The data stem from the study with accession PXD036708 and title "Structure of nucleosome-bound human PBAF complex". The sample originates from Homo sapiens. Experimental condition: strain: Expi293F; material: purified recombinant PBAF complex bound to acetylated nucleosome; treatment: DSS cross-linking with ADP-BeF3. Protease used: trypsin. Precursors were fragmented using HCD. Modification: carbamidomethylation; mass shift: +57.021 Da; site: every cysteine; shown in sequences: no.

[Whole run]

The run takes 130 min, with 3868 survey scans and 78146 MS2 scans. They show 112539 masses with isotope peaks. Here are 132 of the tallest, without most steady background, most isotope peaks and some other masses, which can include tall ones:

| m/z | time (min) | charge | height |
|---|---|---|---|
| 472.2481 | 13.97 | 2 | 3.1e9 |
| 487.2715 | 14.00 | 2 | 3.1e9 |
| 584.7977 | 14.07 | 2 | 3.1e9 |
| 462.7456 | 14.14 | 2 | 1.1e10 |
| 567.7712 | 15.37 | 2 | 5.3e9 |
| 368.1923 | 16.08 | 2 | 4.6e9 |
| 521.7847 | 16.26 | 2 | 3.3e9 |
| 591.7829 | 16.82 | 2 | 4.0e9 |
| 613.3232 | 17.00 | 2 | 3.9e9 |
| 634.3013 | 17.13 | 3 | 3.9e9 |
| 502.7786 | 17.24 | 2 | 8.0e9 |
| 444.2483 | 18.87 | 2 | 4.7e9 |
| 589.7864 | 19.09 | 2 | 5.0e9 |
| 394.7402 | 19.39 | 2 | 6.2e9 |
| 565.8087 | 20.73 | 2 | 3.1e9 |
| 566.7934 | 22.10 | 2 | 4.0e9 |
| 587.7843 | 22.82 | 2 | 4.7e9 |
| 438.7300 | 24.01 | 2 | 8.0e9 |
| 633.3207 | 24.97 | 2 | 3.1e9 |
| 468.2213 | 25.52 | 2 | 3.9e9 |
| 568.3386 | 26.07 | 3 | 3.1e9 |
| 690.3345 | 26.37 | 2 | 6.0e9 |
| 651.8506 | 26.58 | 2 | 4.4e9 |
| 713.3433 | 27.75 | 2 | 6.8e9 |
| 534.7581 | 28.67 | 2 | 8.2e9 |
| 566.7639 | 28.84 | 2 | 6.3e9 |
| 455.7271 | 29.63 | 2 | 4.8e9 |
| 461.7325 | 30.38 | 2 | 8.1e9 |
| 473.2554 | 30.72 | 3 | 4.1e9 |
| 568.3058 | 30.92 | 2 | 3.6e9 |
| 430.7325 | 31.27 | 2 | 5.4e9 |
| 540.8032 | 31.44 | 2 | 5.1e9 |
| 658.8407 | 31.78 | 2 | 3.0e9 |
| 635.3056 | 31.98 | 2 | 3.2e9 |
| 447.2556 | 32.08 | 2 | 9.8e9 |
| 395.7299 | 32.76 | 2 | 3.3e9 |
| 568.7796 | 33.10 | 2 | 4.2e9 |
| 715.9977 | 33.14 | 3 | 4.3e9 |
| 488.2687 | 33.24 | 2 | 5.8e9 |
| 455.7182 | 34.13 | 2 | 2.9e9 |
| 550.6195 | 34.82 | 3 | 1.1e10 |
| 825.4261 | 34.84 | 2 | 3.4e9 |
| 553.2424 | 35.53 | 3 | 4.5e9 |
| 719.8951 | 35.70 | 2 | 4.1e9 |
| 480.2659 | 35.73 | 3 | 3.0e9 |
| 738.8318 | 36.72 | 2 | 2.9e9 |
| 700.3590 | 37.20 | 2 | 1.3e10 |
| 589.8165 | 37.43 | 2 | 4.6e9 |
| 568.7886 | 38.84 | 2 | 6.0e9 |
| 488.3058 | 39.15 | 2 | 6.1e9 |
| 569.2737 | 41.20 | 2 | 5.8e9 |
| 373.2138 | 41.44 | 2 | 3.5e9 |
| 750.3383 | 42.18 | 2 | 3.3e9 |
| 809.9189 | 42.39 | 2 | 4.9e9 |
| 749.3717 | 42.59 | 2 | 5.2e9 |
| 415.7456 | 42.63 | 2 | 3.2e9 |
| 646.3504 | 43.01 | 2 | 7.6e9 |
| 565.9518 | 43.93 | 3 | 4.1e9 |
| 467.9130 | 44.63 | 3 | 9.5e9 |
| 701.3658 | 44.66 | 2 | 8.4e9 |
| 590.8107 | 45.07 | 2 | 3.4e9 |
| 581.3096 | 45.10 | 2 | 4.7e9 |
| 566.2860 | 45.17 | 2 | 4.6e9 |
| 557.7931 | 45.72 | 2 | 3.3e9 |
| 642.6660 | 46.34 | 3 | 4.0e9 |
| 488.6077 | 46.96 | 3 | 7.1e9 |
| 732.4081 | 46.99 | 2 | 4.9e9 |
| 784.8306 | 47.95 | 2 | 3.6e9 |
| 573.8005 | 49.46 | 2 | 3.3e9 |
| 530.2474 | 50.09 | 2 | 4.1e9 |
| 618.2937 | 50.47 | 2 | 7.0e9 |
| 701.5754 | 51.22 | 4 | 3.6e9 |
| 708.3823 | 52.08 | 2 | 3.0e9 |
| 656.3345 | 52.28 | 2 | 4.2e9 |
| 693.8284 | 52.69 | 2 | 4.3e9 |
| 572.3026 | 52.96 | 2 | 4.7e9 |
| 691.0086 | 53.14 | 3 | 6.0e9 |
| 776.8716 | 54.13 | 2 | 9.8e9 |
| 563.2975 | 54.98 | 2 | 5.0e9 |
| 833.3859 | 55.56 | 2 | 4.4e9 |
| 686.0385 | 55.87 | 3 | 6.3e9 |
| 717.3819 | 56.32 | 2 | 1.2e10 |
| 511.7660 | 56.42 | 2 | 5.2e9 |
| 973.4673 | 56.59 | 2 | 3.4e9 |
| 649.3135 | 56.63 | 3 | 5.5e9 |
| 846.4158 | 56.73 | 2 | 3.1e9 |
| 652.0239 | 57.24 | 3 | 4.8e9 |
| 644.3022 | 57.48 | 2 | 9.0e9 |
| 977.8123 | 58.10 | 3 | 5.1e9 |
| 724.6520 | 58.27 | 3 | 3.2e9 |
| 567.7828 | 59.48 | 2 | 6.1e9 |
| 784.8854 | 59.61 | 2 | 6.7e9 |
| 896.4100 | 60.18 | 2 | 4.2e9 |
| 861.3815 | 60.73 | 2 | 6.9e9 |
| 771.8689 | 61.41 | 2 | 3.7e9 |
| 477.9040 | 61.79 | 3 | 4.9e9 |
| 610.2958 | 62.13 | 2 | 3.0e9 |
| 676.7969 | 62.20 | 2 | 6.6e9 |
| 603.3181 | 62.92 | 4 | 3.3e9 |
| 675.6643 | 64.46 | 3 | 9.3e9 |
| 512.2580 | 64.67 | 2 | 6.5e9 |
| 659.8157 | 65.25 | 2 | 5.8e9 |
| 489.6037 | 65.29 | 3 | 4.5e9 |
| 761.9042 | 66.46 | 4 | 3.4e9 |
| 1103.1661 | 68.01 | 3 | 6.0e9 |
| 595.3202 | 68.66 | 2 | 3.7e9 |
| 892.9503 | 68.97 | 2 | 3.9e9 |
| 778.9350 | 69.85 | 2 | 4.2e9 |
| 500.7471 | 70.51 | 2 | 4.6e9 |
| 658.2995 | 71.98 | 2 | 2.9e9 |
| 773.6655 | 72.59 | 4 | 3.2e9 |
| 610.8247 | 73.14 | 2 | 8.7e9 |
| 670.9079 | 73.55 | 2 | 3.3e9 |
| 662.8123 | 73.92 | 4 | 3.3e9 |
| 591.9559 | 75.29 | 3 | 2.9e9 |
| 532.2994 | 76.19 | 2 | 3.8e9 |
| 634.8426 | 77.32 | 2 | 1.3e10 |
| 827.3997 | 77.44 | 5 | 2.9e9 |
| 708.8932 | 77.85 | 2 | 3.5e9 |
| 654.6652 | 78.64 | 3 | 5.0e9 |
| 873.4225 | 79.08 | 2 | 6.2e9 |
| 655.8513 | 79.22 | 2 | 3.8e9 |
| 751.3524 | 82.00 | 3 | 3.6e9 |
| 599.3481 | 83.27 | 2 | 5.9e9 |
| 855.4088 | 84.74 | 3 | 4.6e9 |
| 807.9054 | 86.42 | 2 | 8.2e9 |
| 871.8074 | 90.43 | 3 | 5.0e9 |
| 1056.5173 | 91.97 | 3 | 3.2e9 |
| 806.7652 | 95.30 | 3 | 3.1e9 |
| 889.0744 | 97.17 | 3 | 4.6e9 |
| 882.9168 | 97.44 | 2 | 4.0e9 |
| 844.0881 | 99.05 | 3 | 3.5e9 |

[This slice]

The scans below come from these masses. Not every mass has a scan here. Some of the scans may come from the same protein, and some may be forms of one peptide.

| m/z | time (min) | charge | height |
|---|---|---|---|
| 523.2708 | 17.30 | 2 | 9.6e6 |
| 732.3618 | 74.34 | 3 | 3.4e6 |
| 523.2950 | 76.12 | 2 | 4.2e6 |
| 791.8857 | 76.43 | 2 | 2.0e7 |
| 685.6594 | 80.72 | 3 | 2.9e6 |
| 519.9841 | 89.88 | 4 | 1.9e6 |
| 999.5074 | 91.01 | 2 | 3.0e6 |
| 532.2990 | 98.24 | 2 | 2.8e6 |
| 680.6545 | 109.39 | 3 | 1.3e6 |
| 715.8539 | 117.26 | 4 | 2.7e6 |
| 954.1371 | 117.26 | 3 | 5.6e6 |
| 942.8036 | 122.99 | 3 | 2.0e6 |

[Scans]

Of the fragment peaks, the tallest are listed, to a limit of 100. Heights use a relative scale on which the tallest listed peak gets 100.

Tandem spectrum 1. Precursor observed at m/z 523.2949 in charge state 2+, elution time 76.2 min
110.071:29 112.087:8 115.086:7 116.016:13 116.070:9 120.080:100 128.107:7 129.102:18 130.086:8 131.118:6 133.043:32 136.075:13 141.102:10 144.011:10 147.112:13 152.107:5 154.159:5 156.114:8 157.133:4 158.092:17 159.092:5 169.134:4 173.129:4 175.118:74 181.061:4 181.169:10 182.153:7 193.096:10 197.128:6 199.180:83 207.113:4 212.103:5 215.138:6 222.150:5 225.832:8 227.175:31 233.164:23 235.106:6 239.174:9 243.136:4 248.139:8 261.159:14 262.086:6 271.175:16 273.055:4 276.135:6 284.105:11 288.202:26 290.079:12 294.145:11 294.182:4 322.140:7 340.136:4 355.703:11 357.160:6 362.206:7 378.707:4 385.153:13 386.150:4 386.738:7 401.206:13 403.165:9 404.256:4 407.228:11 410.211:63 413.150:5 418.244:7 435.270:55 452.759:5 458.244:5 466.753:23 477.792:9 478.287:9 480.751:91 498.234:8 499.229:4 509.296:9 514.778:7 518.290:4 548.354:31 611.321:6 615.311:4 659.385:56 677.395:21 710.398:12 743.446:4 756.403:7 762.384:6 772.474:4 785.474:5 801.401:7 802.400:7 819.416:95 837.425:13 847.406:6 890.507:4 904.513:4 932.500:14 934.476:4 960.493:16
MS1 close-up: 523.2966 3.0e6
Call: LLCE(-h2o)LFIR [0.90]
Source protein: Protein polybromo-1 (PBRM1, Q86U86)
Annotated peaks: [(175.118, "y1"), (288.202, "y2"), (435.270, "y3"), (548.354, "y4"), (659.385, "y5"), (819.416, "y6"), (410.211, "y6 2+"), (932.500, "y7"), (466.753, "y7 2+"), (227.175, "b2"), (498.234, "b4"), (611.321, "b5"), (158.092, "y1-NH3"), (271.175, "y2-NH3"), (418.244, "y3-NH3"), (801.401, "y6-H2O"), (401.206, "y6-H2O 2+"), (458.244, "y7-NH3 2+"), (199.180, "a2"), (514.778, "precursor-NH3 2+"), (233.164, "int LF-CO"), (261.159, "int LF"), (385.153, "int LCE(-h2o)"), (112.087, "Imm-R-NH3"), (120.080, "Imm-F"), (133.043, "Imm-C(cam)")]

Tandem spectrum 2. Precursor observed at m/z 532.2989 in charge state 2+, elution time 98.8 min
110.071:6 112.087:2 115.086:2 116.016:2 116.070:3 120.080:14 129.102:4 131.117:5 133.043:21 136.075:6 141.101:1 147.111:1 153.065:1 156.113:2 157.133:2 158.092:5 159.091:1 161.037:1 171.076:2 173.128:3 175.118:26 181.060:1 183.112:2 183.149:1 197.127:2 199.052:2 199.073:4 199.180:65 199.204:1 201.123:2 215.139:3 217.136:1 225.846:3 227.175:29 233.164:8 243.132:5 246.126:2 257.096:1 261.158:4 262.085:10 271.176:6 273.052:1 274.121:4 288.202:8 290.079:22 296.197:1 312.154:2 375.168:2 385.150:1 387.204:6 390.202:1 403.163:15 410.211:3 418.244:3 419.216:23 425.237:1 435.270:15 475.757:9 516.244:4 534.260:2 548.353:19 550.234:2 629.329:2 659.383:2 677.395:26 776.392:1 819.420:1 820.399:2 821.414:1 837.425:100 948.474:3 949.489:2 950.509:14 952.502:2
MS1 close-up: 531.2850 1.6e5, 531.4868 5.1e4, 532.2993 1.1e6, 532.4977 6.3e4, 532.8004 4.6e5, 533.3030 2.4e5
Against scan 1, the neutral mass is about 18.01 Da heavier. Recurring here: scan 1's b2, y1, y2, y3 and y4. Moved by the same mass, divided by the ion's charge: scan 1's b4 to 516.244, b5 to 629.329, y5 to 677.395, y6 to 837.425, y6 2+ to 419.216.
Call: LLCELFIR [0.99]
Source protein: Protein polybromo-1 (PBRM1, Q86U86)
Annotated peaks: [(175.118, "y1"), (288.202, "y2"), (435.270, "y3"), (548.353, "y4"), (677.395, "y5"), (837.425, "y6"), (419.216, "y6 2+"), (950.509, "y7"), (475.757, "y7 2+"), (227.175, "b2"), (387.204, "b3"), (516.244, "b4"), (629.329, "b5"), (776.392, "b6"), (158.092, "y1-NH3"), (271.176, "y2-NH3"), (418.244, "y3-NH3"), (659.383, "y5-H2O"), (819.420, "y6-H2O"), (820.399, "y6-NH3"), (410.211, "y6-H2O 2+"), (199.180, "a2"), (215.139, "int EL-CO"), (233.164, "int LF-CO"), (243.132, "int EL"), (246.126, "int LC-CO"), (261.158, "int LF"), (262.085, "int CE-CO"), (274.121, "int LC"), (290.079, "int CE"), (385.150, "int LCE-H2O"), (390.202, "int ELF"), (403.163, "int LCE"), (550.234, "int CELF"), (112.087, "Imm-R-NH3"), (120.080, "Imm-F"), (133.043, "Imm-C(cam)")]

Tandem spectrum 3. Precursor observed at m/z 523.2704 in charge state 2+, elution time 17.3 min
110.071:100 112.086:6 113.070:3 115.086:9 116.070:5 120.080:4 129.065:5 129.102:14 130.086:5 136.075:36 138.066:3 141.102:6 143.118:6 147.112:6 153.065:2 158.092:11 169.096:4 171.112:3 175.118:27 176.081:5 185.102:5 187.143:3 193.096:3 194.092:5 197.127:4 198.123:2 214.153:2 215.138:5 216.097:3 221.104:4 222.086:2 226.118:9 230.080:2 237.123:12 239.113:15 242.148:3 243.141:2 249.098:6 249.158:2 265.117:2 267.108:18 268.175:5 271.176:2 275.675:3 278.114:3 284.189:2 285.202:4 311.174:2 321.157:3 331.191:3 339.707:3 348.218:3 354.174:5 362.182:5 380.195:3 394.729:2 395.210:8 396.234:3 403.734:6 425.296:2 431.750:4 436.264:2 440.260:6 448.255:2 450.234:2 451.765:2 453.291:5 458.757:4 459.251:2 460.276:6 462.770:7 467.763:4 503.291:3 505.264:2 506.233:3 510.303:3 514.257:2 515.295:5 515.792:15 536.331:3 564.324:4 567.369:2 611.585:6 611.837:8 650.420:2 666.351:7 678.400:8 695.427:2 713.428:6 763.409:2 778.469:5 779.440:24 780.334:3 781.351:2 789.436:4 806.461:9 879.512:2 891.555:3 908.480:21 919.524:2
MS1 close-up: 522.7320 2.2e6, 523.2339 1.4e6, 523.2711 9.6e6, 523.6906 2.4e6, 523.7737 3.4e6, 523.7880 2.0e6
Call: HELYNTIR [0.98]
Source protein: Protein polybromo-1 (PBRM1, Q86U86)
Annotated peaks: [(175.118, "y1"), (503.291, "y4"), (666.351, "y5"), (779.440, "y6"), (908.480, "y7"), (267.108, "b2"), (380.195, "b3"), (158.092, "y1-NH3"), (271.176, "y2-NH3"), (243.141, "y4-H2O 2+"), (249.098, "b2-H2O"), (362.182, "b3-H2O"), (239.113, "a2"), (187.143, "int TI-CO"), (197.127, "int TI-H2O"), (215.138, "int TI"), (216.097, "int NT"), (278.114, "int YN"), (110.071, "Imm-H"), (112.086, "Imm-R-NH3"), (136.075, "Imm-Y")]

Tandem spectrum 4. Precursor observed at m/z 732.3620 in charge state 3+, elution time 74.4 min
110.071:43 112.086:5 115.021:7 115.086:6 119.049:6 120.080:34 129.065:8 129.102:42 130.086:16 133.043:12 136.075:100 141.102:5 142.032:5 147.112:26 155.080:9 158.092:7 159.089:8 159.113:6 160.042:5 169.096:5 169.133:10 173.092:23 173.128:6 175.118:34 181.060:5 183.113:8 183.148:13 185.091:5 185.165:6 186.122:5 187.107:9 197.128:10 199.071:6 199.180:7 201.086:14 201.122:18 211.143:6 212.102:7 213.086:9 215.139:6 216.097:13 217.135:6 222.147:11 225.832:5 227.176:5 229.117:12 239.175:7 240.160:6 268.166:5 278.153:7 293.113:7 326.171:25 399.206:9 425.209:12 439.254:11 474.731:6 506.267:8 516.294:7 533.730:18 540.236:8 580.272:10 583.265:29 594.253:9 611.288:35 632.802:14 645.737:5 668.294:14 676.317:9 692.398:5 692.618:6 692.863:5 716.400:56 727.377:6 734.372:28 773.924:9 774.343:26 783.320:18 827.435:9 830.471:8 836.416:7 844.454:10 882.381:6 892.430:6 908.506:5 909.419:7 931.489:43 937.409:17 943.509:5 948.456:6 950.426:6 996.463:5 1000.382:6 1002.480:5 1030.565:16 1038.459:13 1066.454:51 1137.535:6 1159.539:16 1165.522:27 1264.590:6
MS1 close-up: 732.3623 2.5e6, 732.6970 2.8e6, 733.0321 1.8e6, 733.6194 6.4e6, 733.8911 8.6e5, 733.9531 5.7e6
Call: RNQPDYYEVVSQPIDLMK [0.99]
Source protein: Protein polybromo-1 (PBRM1, Q86U86)
Annotated peaks: [(147.112, "y1"), (278.153, "y2"), (506.267, "y4"), (716.400, "y6"), (844.454, "y7"), (931.489, "y8"), (1030.565, "y9"), (399.206, "b3"), (611.288, "b5"), (774.343, "b6"), (937.409, "b7"), (1066.454, "b8"), (533.730, "b8 2+"), (1165.522, "b9"), (583.265, "b9 2+"), (1264.590, "b10"), (632.802, "b10 2+"), (676.317, "b11 2+"), (129.102, "y1-H2O"), (130.086, "y1-NH3"), (827.435, "y7-NH3"), (594.253, "b5-NH3"), (836.416, "b14-H2O 2+"), (909.419, "a7"), (1038.459, "a8"), (1137.535, "a9"), (159.113, "int VS-CO"), (169.096, "int VS-H2O"), (183.148, "int PI-CO"), (185.091, "int PD-CO"), (187.107, "int VS"), (201.122, "int EV-CO"), (211.143, "int PI"), (213.086, "int PD"), (216.097, "int SQ"), (229.117, "int EV"), (293.113, "int YE"), (326.171, "int PID"), (439.254, "int PIDL"), (112.086, "Imm-R-NH3"), (136.075, "Imm-Y")]

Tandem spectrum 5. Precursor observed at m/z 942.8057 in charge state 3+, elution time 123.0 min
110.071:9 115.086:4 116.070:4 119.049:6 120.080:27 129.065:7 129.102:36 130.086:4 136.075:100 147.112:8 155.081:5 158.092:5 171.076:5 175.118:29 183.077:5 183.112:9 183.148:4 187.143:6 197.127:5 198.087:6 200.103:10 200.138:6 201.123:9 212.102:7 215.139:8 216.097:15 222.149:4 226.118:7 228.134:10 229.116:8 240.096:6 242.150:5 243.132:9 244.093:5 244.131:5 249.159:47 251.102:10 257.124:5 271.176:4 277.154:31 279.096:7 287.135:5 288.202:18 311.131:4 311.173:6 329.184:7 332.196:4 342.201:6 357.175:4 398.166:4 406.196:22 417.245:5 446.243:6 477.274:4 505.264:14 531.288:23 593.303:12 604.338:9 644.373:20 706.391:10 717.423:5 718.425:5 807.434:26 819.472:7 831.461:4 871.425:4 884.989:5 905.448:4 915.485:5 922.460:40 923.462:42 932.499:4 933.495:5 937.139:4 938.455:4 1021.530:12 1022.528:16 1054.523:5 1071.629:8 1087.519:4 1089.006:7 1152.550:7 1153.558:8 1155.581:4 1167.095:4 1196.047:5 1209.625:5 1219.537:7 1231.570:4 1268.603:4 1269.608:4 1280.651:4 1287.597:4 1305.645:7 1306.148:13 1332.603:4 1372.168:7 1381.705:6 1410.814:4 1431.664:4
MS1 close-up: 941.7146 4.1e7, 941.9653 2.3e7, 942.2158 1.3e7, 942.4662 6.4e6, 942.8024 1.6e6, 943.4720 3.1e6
Call: LKMEEYDD(-h2o)VNLLTADFQLLFNNAK [0.15]; or LKMEEYD(-h2o)DVNLLTADFQLLFNNAK [0.15]; or LKME(-h2o)EYDDVNLLTADFQLLFNNAK [0.05]; or LKMEE(-h2o)YDDVNLLTADFQLLFNNAK [0.05]
Localization is not certain.
Source protein: Protein polybromo-1 (PBRM1, Q86U86), if the peptide is right
Annotated peaks, taking the likeliest candidate: [(147.112, "y1"), (332.196, "y3"), (446.243, "y4"), (593.303, "y5"), (706.391, "y6"), (819.472, "y7"), (1209.625, "y10"), (1280.651, "y11"), (1381.705, "y12"), (1219.537, "b10"), (1332.603, "b11"), (129.102, "y1-H2O"), (130.086, "y1-NH3"), (200.138, "y2-H2O"), (201.123, "y2-NH3"), (937.139, "precursor-NH3 3+"), (120.080, "Imm-F"), (136.075, "Imm-Y")]

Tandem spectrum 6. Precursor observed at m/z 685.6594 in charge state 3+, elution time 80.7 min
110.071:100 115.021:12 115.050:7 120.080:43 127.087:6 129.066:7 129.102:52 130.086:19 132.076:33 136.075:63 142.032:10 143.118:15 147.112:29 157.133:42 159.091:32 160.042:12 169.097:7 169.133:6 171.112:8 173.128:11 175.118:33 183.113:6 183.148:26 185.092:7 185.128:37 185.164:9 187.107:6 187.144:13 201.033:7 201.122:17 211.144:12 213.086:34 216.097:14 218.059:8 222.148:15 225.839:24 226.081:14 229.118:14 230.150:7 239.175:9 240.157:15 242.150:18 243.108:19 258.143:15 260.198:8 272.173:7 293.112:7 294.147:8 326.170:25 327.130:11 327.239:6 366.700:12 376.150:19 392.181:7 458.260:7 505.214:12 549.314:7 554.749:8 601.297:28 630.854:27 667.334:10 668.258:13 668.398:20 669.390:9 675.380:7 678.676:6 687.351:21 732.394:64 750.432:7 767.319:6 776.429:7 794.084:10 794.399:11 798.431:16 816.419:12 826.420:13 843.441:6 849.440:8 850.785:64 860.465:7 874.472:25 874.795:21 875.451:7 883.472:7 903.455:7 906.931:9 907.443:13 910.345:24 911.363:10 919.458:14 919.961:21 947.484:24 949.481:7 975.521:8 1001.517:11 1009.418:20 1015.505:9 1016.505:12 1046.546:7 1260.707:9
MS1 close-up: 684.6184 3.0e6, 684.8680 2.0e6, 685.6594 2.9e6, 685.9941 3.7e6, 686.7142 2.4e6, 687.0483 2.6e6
Call: NQPDYYEVVSQPIDLM(ox)K [0.99]
Source protein: Protein polybromo-1 (PBRM1, Q86U86)
Annotated peaks: [(147.112, "y1"), (294.147, "y2"), (732.394, "y6"), (366.700, "y6 2+"), (947.484, "y8"), (1046.546, "y9"), (906.931, "y15 2+"), (243.108, "b2"), (910.345, "b7"), (1009.418, "b8"), (129.102, "y1-H2O"), (130.086, "y1-NH3"), (230.150, "y2-CH4SO"), (458.260, "y4-CH4SO"), (668.398, "y6-CH4SO"), (226.081, "b2-NH3"), (136.075, "Imm-Y")]

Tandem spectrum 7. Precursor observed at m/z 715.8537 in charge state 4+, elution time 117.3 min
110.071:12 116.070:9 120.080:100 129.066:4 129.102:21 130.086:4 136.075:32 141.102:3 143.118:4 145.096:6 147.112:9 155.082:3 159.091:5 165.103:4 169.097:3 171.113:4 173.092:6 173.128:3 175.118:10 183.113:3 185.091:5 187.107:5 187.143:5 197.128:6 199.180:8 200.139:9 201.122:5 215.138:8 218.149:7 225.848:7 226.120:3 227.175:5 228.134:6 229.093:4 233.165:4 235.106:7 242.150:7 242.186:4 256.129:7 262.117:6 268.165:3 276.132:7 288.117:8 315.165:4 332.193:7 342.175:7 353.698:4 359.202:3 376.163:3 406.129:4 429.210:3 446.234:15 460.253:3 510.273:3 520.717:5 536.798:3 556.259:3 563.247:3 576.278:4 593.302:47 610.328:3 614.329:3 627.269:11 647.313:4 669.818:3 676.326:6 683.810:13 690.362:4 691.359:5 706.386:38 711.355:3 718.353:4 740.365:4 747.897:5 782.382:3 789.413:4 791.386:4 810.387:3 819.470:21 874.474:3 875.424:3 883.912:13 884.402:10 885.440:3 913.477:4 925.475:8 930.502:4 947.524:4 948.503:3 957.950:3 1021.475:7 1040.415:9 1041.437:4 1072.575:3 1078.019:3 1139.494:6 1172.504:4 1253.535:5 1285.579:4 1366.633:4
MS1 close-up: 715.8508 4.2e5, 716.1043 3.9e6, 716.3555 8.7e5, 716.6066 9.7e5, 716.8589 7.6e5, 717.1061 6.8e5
Call: LKM(ox)EEYDDVNLLTADFQLLFNNAK [0.99]
Source protein: Protein polybromo-1 (PBRM1, Q86U86)
Annotated peaks: [(147.112, "y1"), (218.149, "y2"), (332.193, "y3"), (446.234, "y4"), (593.302, "y5"), (706.386, "y6"), (353.698, "y6 2+"), (819.470, "y7"), (947.524, "y8"), (691.359, "y12 2+"), (747.897, "y13 2+"), (242.186, "b2"), (647.313, "b5"), (1040.415, "b8"), (520.717, "b8 2+"), (1139.494, "b9"), (1253.535, "b10"), (627.269, "b10 2+"), (1366.633, "b11"), (683.810, "b11 2+"), (740.365, "b12 2+"), (883.912, "b15 2+"), (1021.475, "b17 2+"), (1078.019, "b18 2+"), (129.102, "y1-H2O"), (130.086, "y1-NH3"), (200.139, "y2-H2O"), (201.122, "y2-NH3"), (315.165, "y3-NH3"), (429.210, "y4-NH3"), (576.278, "y5-NH3"), (930.502, "y8-NH3"), (711.355, "precursor-H2O 4+"), (145.096, "int TA-CO"), (155.082, "int TA-H2O"), (173.092, "int TA"), (187.143, "int LT-CO"), (197.128, "int LT-H2O"), (199.180, "int LL-CO"), (215.138, "int LT"), (227.175, "int LL"), (228.134, "int NL"), (229.093, "int NN"), (242.150, "int QL"), (262.117, "int FN"), (276.132, "int FQ"), (288.117, "int TAD"), (376.163, "int FNN"), (406.129, "int M(ox)EE"), (120.080, "Imm-F"), (136.075, "Imm-Y")]

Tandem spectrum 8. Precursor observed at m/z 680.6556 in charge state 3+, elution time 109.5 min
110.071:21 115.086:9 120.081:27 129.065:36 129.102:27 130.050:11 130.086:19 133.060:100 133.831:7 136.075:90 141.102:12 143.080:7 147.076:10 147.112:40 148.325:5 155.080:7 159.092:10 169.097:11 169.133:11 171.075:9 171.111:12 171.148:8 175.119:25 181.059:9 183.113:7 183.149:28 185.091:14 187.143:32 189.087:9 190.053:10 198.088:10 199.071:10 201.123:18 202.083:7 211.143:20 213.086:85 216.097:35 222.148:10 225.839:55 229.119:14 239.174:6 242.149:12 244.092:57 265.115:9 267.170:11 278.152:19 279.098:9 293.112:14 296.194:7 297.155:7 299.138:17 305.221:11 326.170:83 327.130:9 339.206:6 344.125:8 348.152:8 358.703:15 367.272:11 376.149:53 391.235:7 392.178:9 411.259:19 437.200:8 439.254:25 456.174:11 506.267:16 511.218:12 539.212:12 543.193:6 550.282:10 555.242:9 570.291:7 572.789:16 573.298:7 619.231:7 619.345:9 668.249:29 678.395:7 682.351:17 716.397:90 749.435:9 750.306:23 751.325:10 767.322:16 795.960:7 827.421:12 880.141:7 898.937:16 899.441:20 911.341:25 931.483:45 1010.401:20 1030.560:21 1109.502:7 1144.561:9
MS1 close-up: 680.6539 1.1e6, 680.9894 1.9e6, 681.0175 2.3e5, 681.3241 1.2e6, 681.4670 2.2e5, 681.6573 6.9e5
Compared with scan 4, the neutral mass is about 155.12 Da lighter. Recurring here: that scan's y1, y2, y4, y6, y8 and y9. Shifted by that mass: scan 4's b3 to 244.092 (b2 here), b5 to 456.174 (b4 here), b6 to 619.231 (b5 here), b8 to 911.341 (b7 here), b9 to 1010.401 (b8 here).
Call: N(deam)QPDYYEVVSQPIDLMK [0.90]; or NQ(deam)PDYYEVVSQPIDLMK [0.10]
Localization is not certain.
Source protein: Protein polybromo-1 (PBRM1, Q86U86)
Annotated peaks, taking the likeliest candidate: [(147.112, "y1"), (278.152, "y2"), (391.235, "y3"), (506.267, "y4"), (619.345, "y5"), (716.397, "y6"), (358.703, "y6 2+"), (931.483, "y8"), (1030.560, "y9"), (898.937, "y15 2+"), (244.092, "b2"), (456.174, "b4"), (619.231, "b5"), (911.341, "b7"), (1010.401, "b8"), (129.102, "y1-H2O"), (130.086, "y1-NH3"), (827.421, "y7-NH3"), (216.097, "a2"), (326.170, "int PID"), (376.149, "int PDY"), (392.178, "int YEV"), (439.254, "int PIDL"), (539.212, "int PDYY"), (555.242, "int YYEV"), (570.291, "int PIDLM"), (668.249, "int PDYYE"), (767.322, "int PDYYEV"), (136.075, "Imm-Y"), (899.441, "y15 2+ isotope")]

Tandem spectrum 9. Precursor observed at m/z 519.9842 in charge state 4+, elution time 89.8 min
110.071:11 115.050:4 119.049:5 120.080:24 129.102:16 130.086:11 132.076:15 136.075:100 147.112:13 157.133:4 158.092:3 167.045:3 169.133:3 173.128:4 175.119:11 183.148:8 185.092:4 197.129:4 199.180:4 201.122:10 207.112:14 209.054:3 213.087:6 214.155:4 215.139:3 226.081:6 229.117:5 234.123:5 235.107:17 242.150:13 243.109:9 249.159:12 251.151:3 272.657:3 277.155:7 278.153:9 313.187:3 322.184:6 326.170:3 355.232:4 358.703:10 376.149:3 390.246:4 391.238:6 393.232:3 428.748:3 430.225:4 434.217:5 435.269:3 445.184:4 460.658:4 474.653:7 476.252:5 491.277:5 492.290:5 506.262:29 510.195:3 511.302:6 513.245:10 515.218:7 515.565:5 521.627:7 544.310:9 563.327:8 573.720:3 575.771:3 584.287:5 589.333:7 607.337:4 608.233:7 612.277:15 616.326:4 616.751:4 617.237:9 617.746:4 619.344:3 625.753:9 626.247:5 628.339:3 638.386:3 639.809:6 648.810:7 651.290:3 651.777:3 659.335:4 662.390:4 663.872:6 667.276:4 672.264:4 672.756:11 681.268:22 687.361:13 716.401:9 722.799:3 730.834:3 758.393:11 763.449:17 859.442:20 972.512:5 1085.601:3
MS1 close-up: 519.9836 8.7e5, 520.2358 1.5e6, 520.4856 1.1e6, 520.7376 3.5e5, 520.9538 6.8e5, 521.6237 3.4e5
Against scan 8, this peptide measures about 36.96 Da heavier. Recurring here: scan 8's y1, y2, y3, y4, y5, y6 and y6 2+.
Call: NQPDYYEVVSQPIDLMK, carrying a calcium ion in place of two protons (+37.947 Da) at an undetermined site [0.90]
Source protein: Protein polybromo-1 (PBRM1, Q86U86)
Annotated peaks: [(147.112, "y1"), (278.153, "y2"), (391.238, "y3"), (506.262, "y4"), (619.344, "y5"), (716.401, "y6"), (358.703, "y6 2+"), (648.810, "y11 2+"), (243.109, "b2"), (129.102, "y1-H2O"), (130.086, "y1-NH3"), (639.809, "y11-H2O 2+"), (226.081, "b2-NH3"), (326.170, "int PID"), (376.149, "int PDY"), (136.075, "Imm-Y")]

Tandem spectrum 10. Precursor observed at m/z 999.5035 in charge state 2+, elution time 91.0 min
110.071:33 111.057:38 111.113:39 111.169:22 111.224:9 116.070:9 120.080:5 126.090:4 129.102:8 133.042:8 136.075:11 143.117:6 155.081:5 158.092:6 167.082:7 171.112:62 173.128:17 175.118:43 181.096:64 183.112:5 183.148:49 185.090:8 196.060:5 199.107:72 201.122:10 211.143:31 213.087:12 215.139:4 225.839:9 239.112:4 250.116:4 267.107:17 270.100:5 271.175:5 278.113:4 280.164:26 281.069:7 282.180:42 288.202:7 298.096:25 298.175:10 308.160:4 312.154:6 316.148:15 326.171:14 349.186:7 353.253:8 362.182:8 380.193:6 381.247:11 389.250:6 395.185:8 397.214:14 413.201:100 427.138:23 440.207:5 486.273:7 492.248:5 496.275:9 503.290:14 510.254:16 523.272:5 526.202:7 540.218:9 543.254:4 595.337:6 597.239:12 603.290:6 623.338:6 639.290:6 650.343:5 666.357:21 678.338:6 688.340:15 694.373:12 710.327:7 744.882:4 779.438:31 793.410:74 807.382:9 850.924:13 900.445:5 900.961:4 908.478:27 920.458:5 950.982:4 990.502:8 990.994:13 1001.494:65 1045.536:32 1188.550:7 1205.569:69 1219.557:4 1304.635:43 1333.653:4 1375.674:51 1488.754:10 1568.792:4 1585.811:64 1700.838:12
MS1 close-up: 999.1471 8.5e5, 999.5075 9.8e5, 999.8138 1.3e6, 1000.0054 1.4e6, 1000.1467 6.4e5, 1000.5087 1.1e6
Against scan 3, this peptide measures about 952.47 Da heavier. The peaks in common include scan 3's y1, y4, y5, y6 and y7.
Call: PTVDPIAVCHELYNTIR [0.99]
Source protein: Protein polybromo-1 (PBRM1, Q86U86)
Annotated peaks: [(175.118, "y1"), (288.202, "y2"), (389.250, "y3"), (503.290, "y4"), (666.357, "y5"), (779.438, "y6"), (908.478, "y7"), (1045.536, "y8"), (523.272, "y8 2+"), (1205.569, "y9"), (603.290, "y9 2+"), (1304.635, "y10"), (1375.674, "y11"), (688.340, "y11 2+"), (1488.754, "y12"), (744.882, "y12 2+"), (1585.811, "y13"), (793.410, "y13 2+"), (1700.838, "y14"), (850.924, "y14 2+"), (950.982, "y16 2+"), (199.107, "b2"), (298.175, "b3"), (413.201, "b4"), (510.254, "b5"), (623.338, "b6"), (694.373, "b7"), (158.092, "y1-NH3"), (271.175, "y2-NH3"), (1188.550, "y9-NH3"), (1568.792, "y13-NH3"), (181.096, "b2-H2O"), (280.164, "b3-H2O"), (492.248, "b5-H2O"), (171.112, "a2"), (990.502, "precursor-H2O 2+"), (990.994, "precursor-NH3 2+"), (173.128, "int TV-CO"), (183.112, "int TV-H2O"), (183.148, "int PI-CO"), (185.090, "int DP-CO"), (201.122, "int TV"), (211.143, "int PI"), (213.087, "int DP"), (215.139, "int TI"), (239.112, "int HE-CO"), (250.116, "int YN-CO"), (267.107, "int HE"), (270.100, "int CH-CO"), (278.113, "int YN"), (282.180, "int PIA"), (298.096, "int CH"), (312.154, "int VDP"), (316.148, "int TVD"), (326.171, "int DPI"), (362.182, "int HEL-H2O"), (380.193, "int HEL"), (381.247, "int PIAV"), (427.138, "int CHE"), (540.218, "int CHEL"), (543.254, "int HELY"), (678.338, "int PIAVCH"), (110.071, "Imm-H"), (133.042, "Imm-C(cam)"), (136.075, "Imm-Y")]

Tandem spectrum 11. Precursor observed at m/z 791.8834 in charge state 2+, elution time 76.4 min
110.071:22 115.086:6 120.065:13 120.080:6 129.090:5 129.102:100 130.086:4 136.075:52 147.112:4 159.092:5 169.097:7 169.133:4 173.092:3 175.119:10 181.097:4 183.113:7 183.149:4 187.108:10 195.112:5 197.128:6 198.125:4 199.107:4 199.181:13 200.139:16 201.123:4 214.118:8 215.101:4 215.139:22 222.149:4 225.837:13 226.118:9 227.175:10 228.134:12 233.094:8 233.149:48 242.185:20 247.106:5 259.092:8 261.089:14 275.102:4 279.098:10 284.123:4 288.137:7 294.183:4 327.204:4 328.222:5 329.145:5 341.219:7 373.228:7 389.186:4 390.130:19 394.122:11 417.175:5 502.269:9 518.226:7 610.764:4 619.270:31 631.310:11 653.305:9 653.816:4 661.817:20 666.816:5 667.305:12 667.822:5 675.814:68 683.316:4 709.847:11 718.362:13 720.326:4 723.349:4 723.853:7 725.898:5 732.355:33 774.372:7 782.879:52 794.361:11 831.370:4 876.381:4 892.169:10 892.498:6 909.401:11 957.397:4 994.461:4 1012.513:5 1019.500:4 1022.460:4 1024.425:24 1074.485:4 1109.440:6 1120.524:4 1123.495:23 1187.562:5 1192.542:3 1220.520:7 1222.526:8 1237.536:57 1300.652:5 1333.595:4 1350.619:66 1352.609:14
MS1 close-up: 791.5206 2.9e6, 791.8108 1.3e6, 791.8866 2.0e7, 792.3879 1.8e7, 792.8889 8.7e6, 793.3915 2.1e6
Call: LKMEEYDDVNLLT [0.99]
Source protein: Protein polybromo-1 (PBRM1, Q86U86)
Annotated peaks: [(120.065, "y1"), (233.149, "y2"), (242.185, "b2"), (373.228, "b3"), (502.269, "b4"), (631.310, "b5"), (909.401, "b7"), (1024.425, "b8"), (1123.495, "b9"), (1237.536, "b10"), (619.270, "b10 2+"), (1350.619, "b11"), (675.814, "b11 2+"), (732.355, "b12 2+"), (215.139, "y2-H2O"), (328.222, "y3-H2O"), (1192.542, "y10-H2O"), (1220.520, "b10-NH3"), (610.764, "b10-NH3 2+"), (1333.595, "b11-NH3"), (667.305, "b11-NH3 2+"), (723.349, "b12-H2O 2+"), (782.879, "precursor-H2O 2+"), (187.108, "int DV-CO"), (199.181, "int LL-CO"), (200.139, "int NL-CO"), (214.118, "int VN"), (215.101, "int DV"), (227.175, "int LL"), (228.134, "int NL"), (233.094, "int ME-CO"), (259.092, "int EE"), (261.089, "int ME"), (279.098, "int YD"), (327.204, "int VNL"), (329.145, "int DVN"), (341.219, "int NLL"), (389.186, "int KME"), (390.130, "int MEE"), (394.122, "int YDD"), (518.226, "int KMEE"), (136.075, "Imm-Y"), (723.853, "b12-H2O 2+ isotope")]

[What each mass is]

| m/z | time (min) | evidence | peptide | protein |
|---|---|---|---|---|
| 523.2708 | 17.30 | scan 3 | HELYNTIR | PBRM1 |
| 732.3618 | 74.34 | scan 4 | RNQPDYYEVVSQPIDLMK | PBRM1 |
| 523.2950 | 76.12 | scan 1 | LLCE(-h2o)LFIR | PBRM1 |
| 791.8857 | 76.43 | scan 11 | LKMEEYDDVNLLT | PBRM1 |
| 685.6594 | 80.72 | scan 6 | NQPDYYEVVSQPIDLM(ox)K | PBRM1 |
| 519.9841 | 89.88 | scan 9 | NQPDYYEVVSQPIDLMK plus a calcium ion in place of two protons (+37.947 Da), site not determined | PBRM1 |
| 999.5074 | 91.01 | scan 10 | PTVDPIAVCHELYNTIR | PBRM1 |
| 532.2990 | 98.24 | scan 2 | LLCELFIR | PBRM1 |
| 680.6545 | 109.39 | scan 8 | N(deam)QPDYYEVVSQPIDLMK (site uncertain) | PBRM1 |
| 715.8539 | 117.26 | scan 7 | LKM(ox)EEYDDVNLLTADFQLLFNNAK | PBRM1 |
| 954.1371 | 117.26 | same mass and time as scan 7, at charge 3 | LKM(ox)EEYDDVNLLTADFQLLFNNAK | PBRM1 |
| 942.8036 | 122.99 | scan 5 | LKMEEYDD(-h2o)VNLLTADFQLLFNNAK (only a guess) | PBRM1, if the peptide is right |

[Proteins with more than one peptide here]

- Scans 1, 2, 3, 4, 6, 7, 8, 9, 10 and 11: 7 peptides of Protein polybromo-1 (PBRM1, Q86U86). These scans cover residues 42-58, 67-74, 79-96 and 101-124 of its 1689 residues. Scan 5 may belong here too.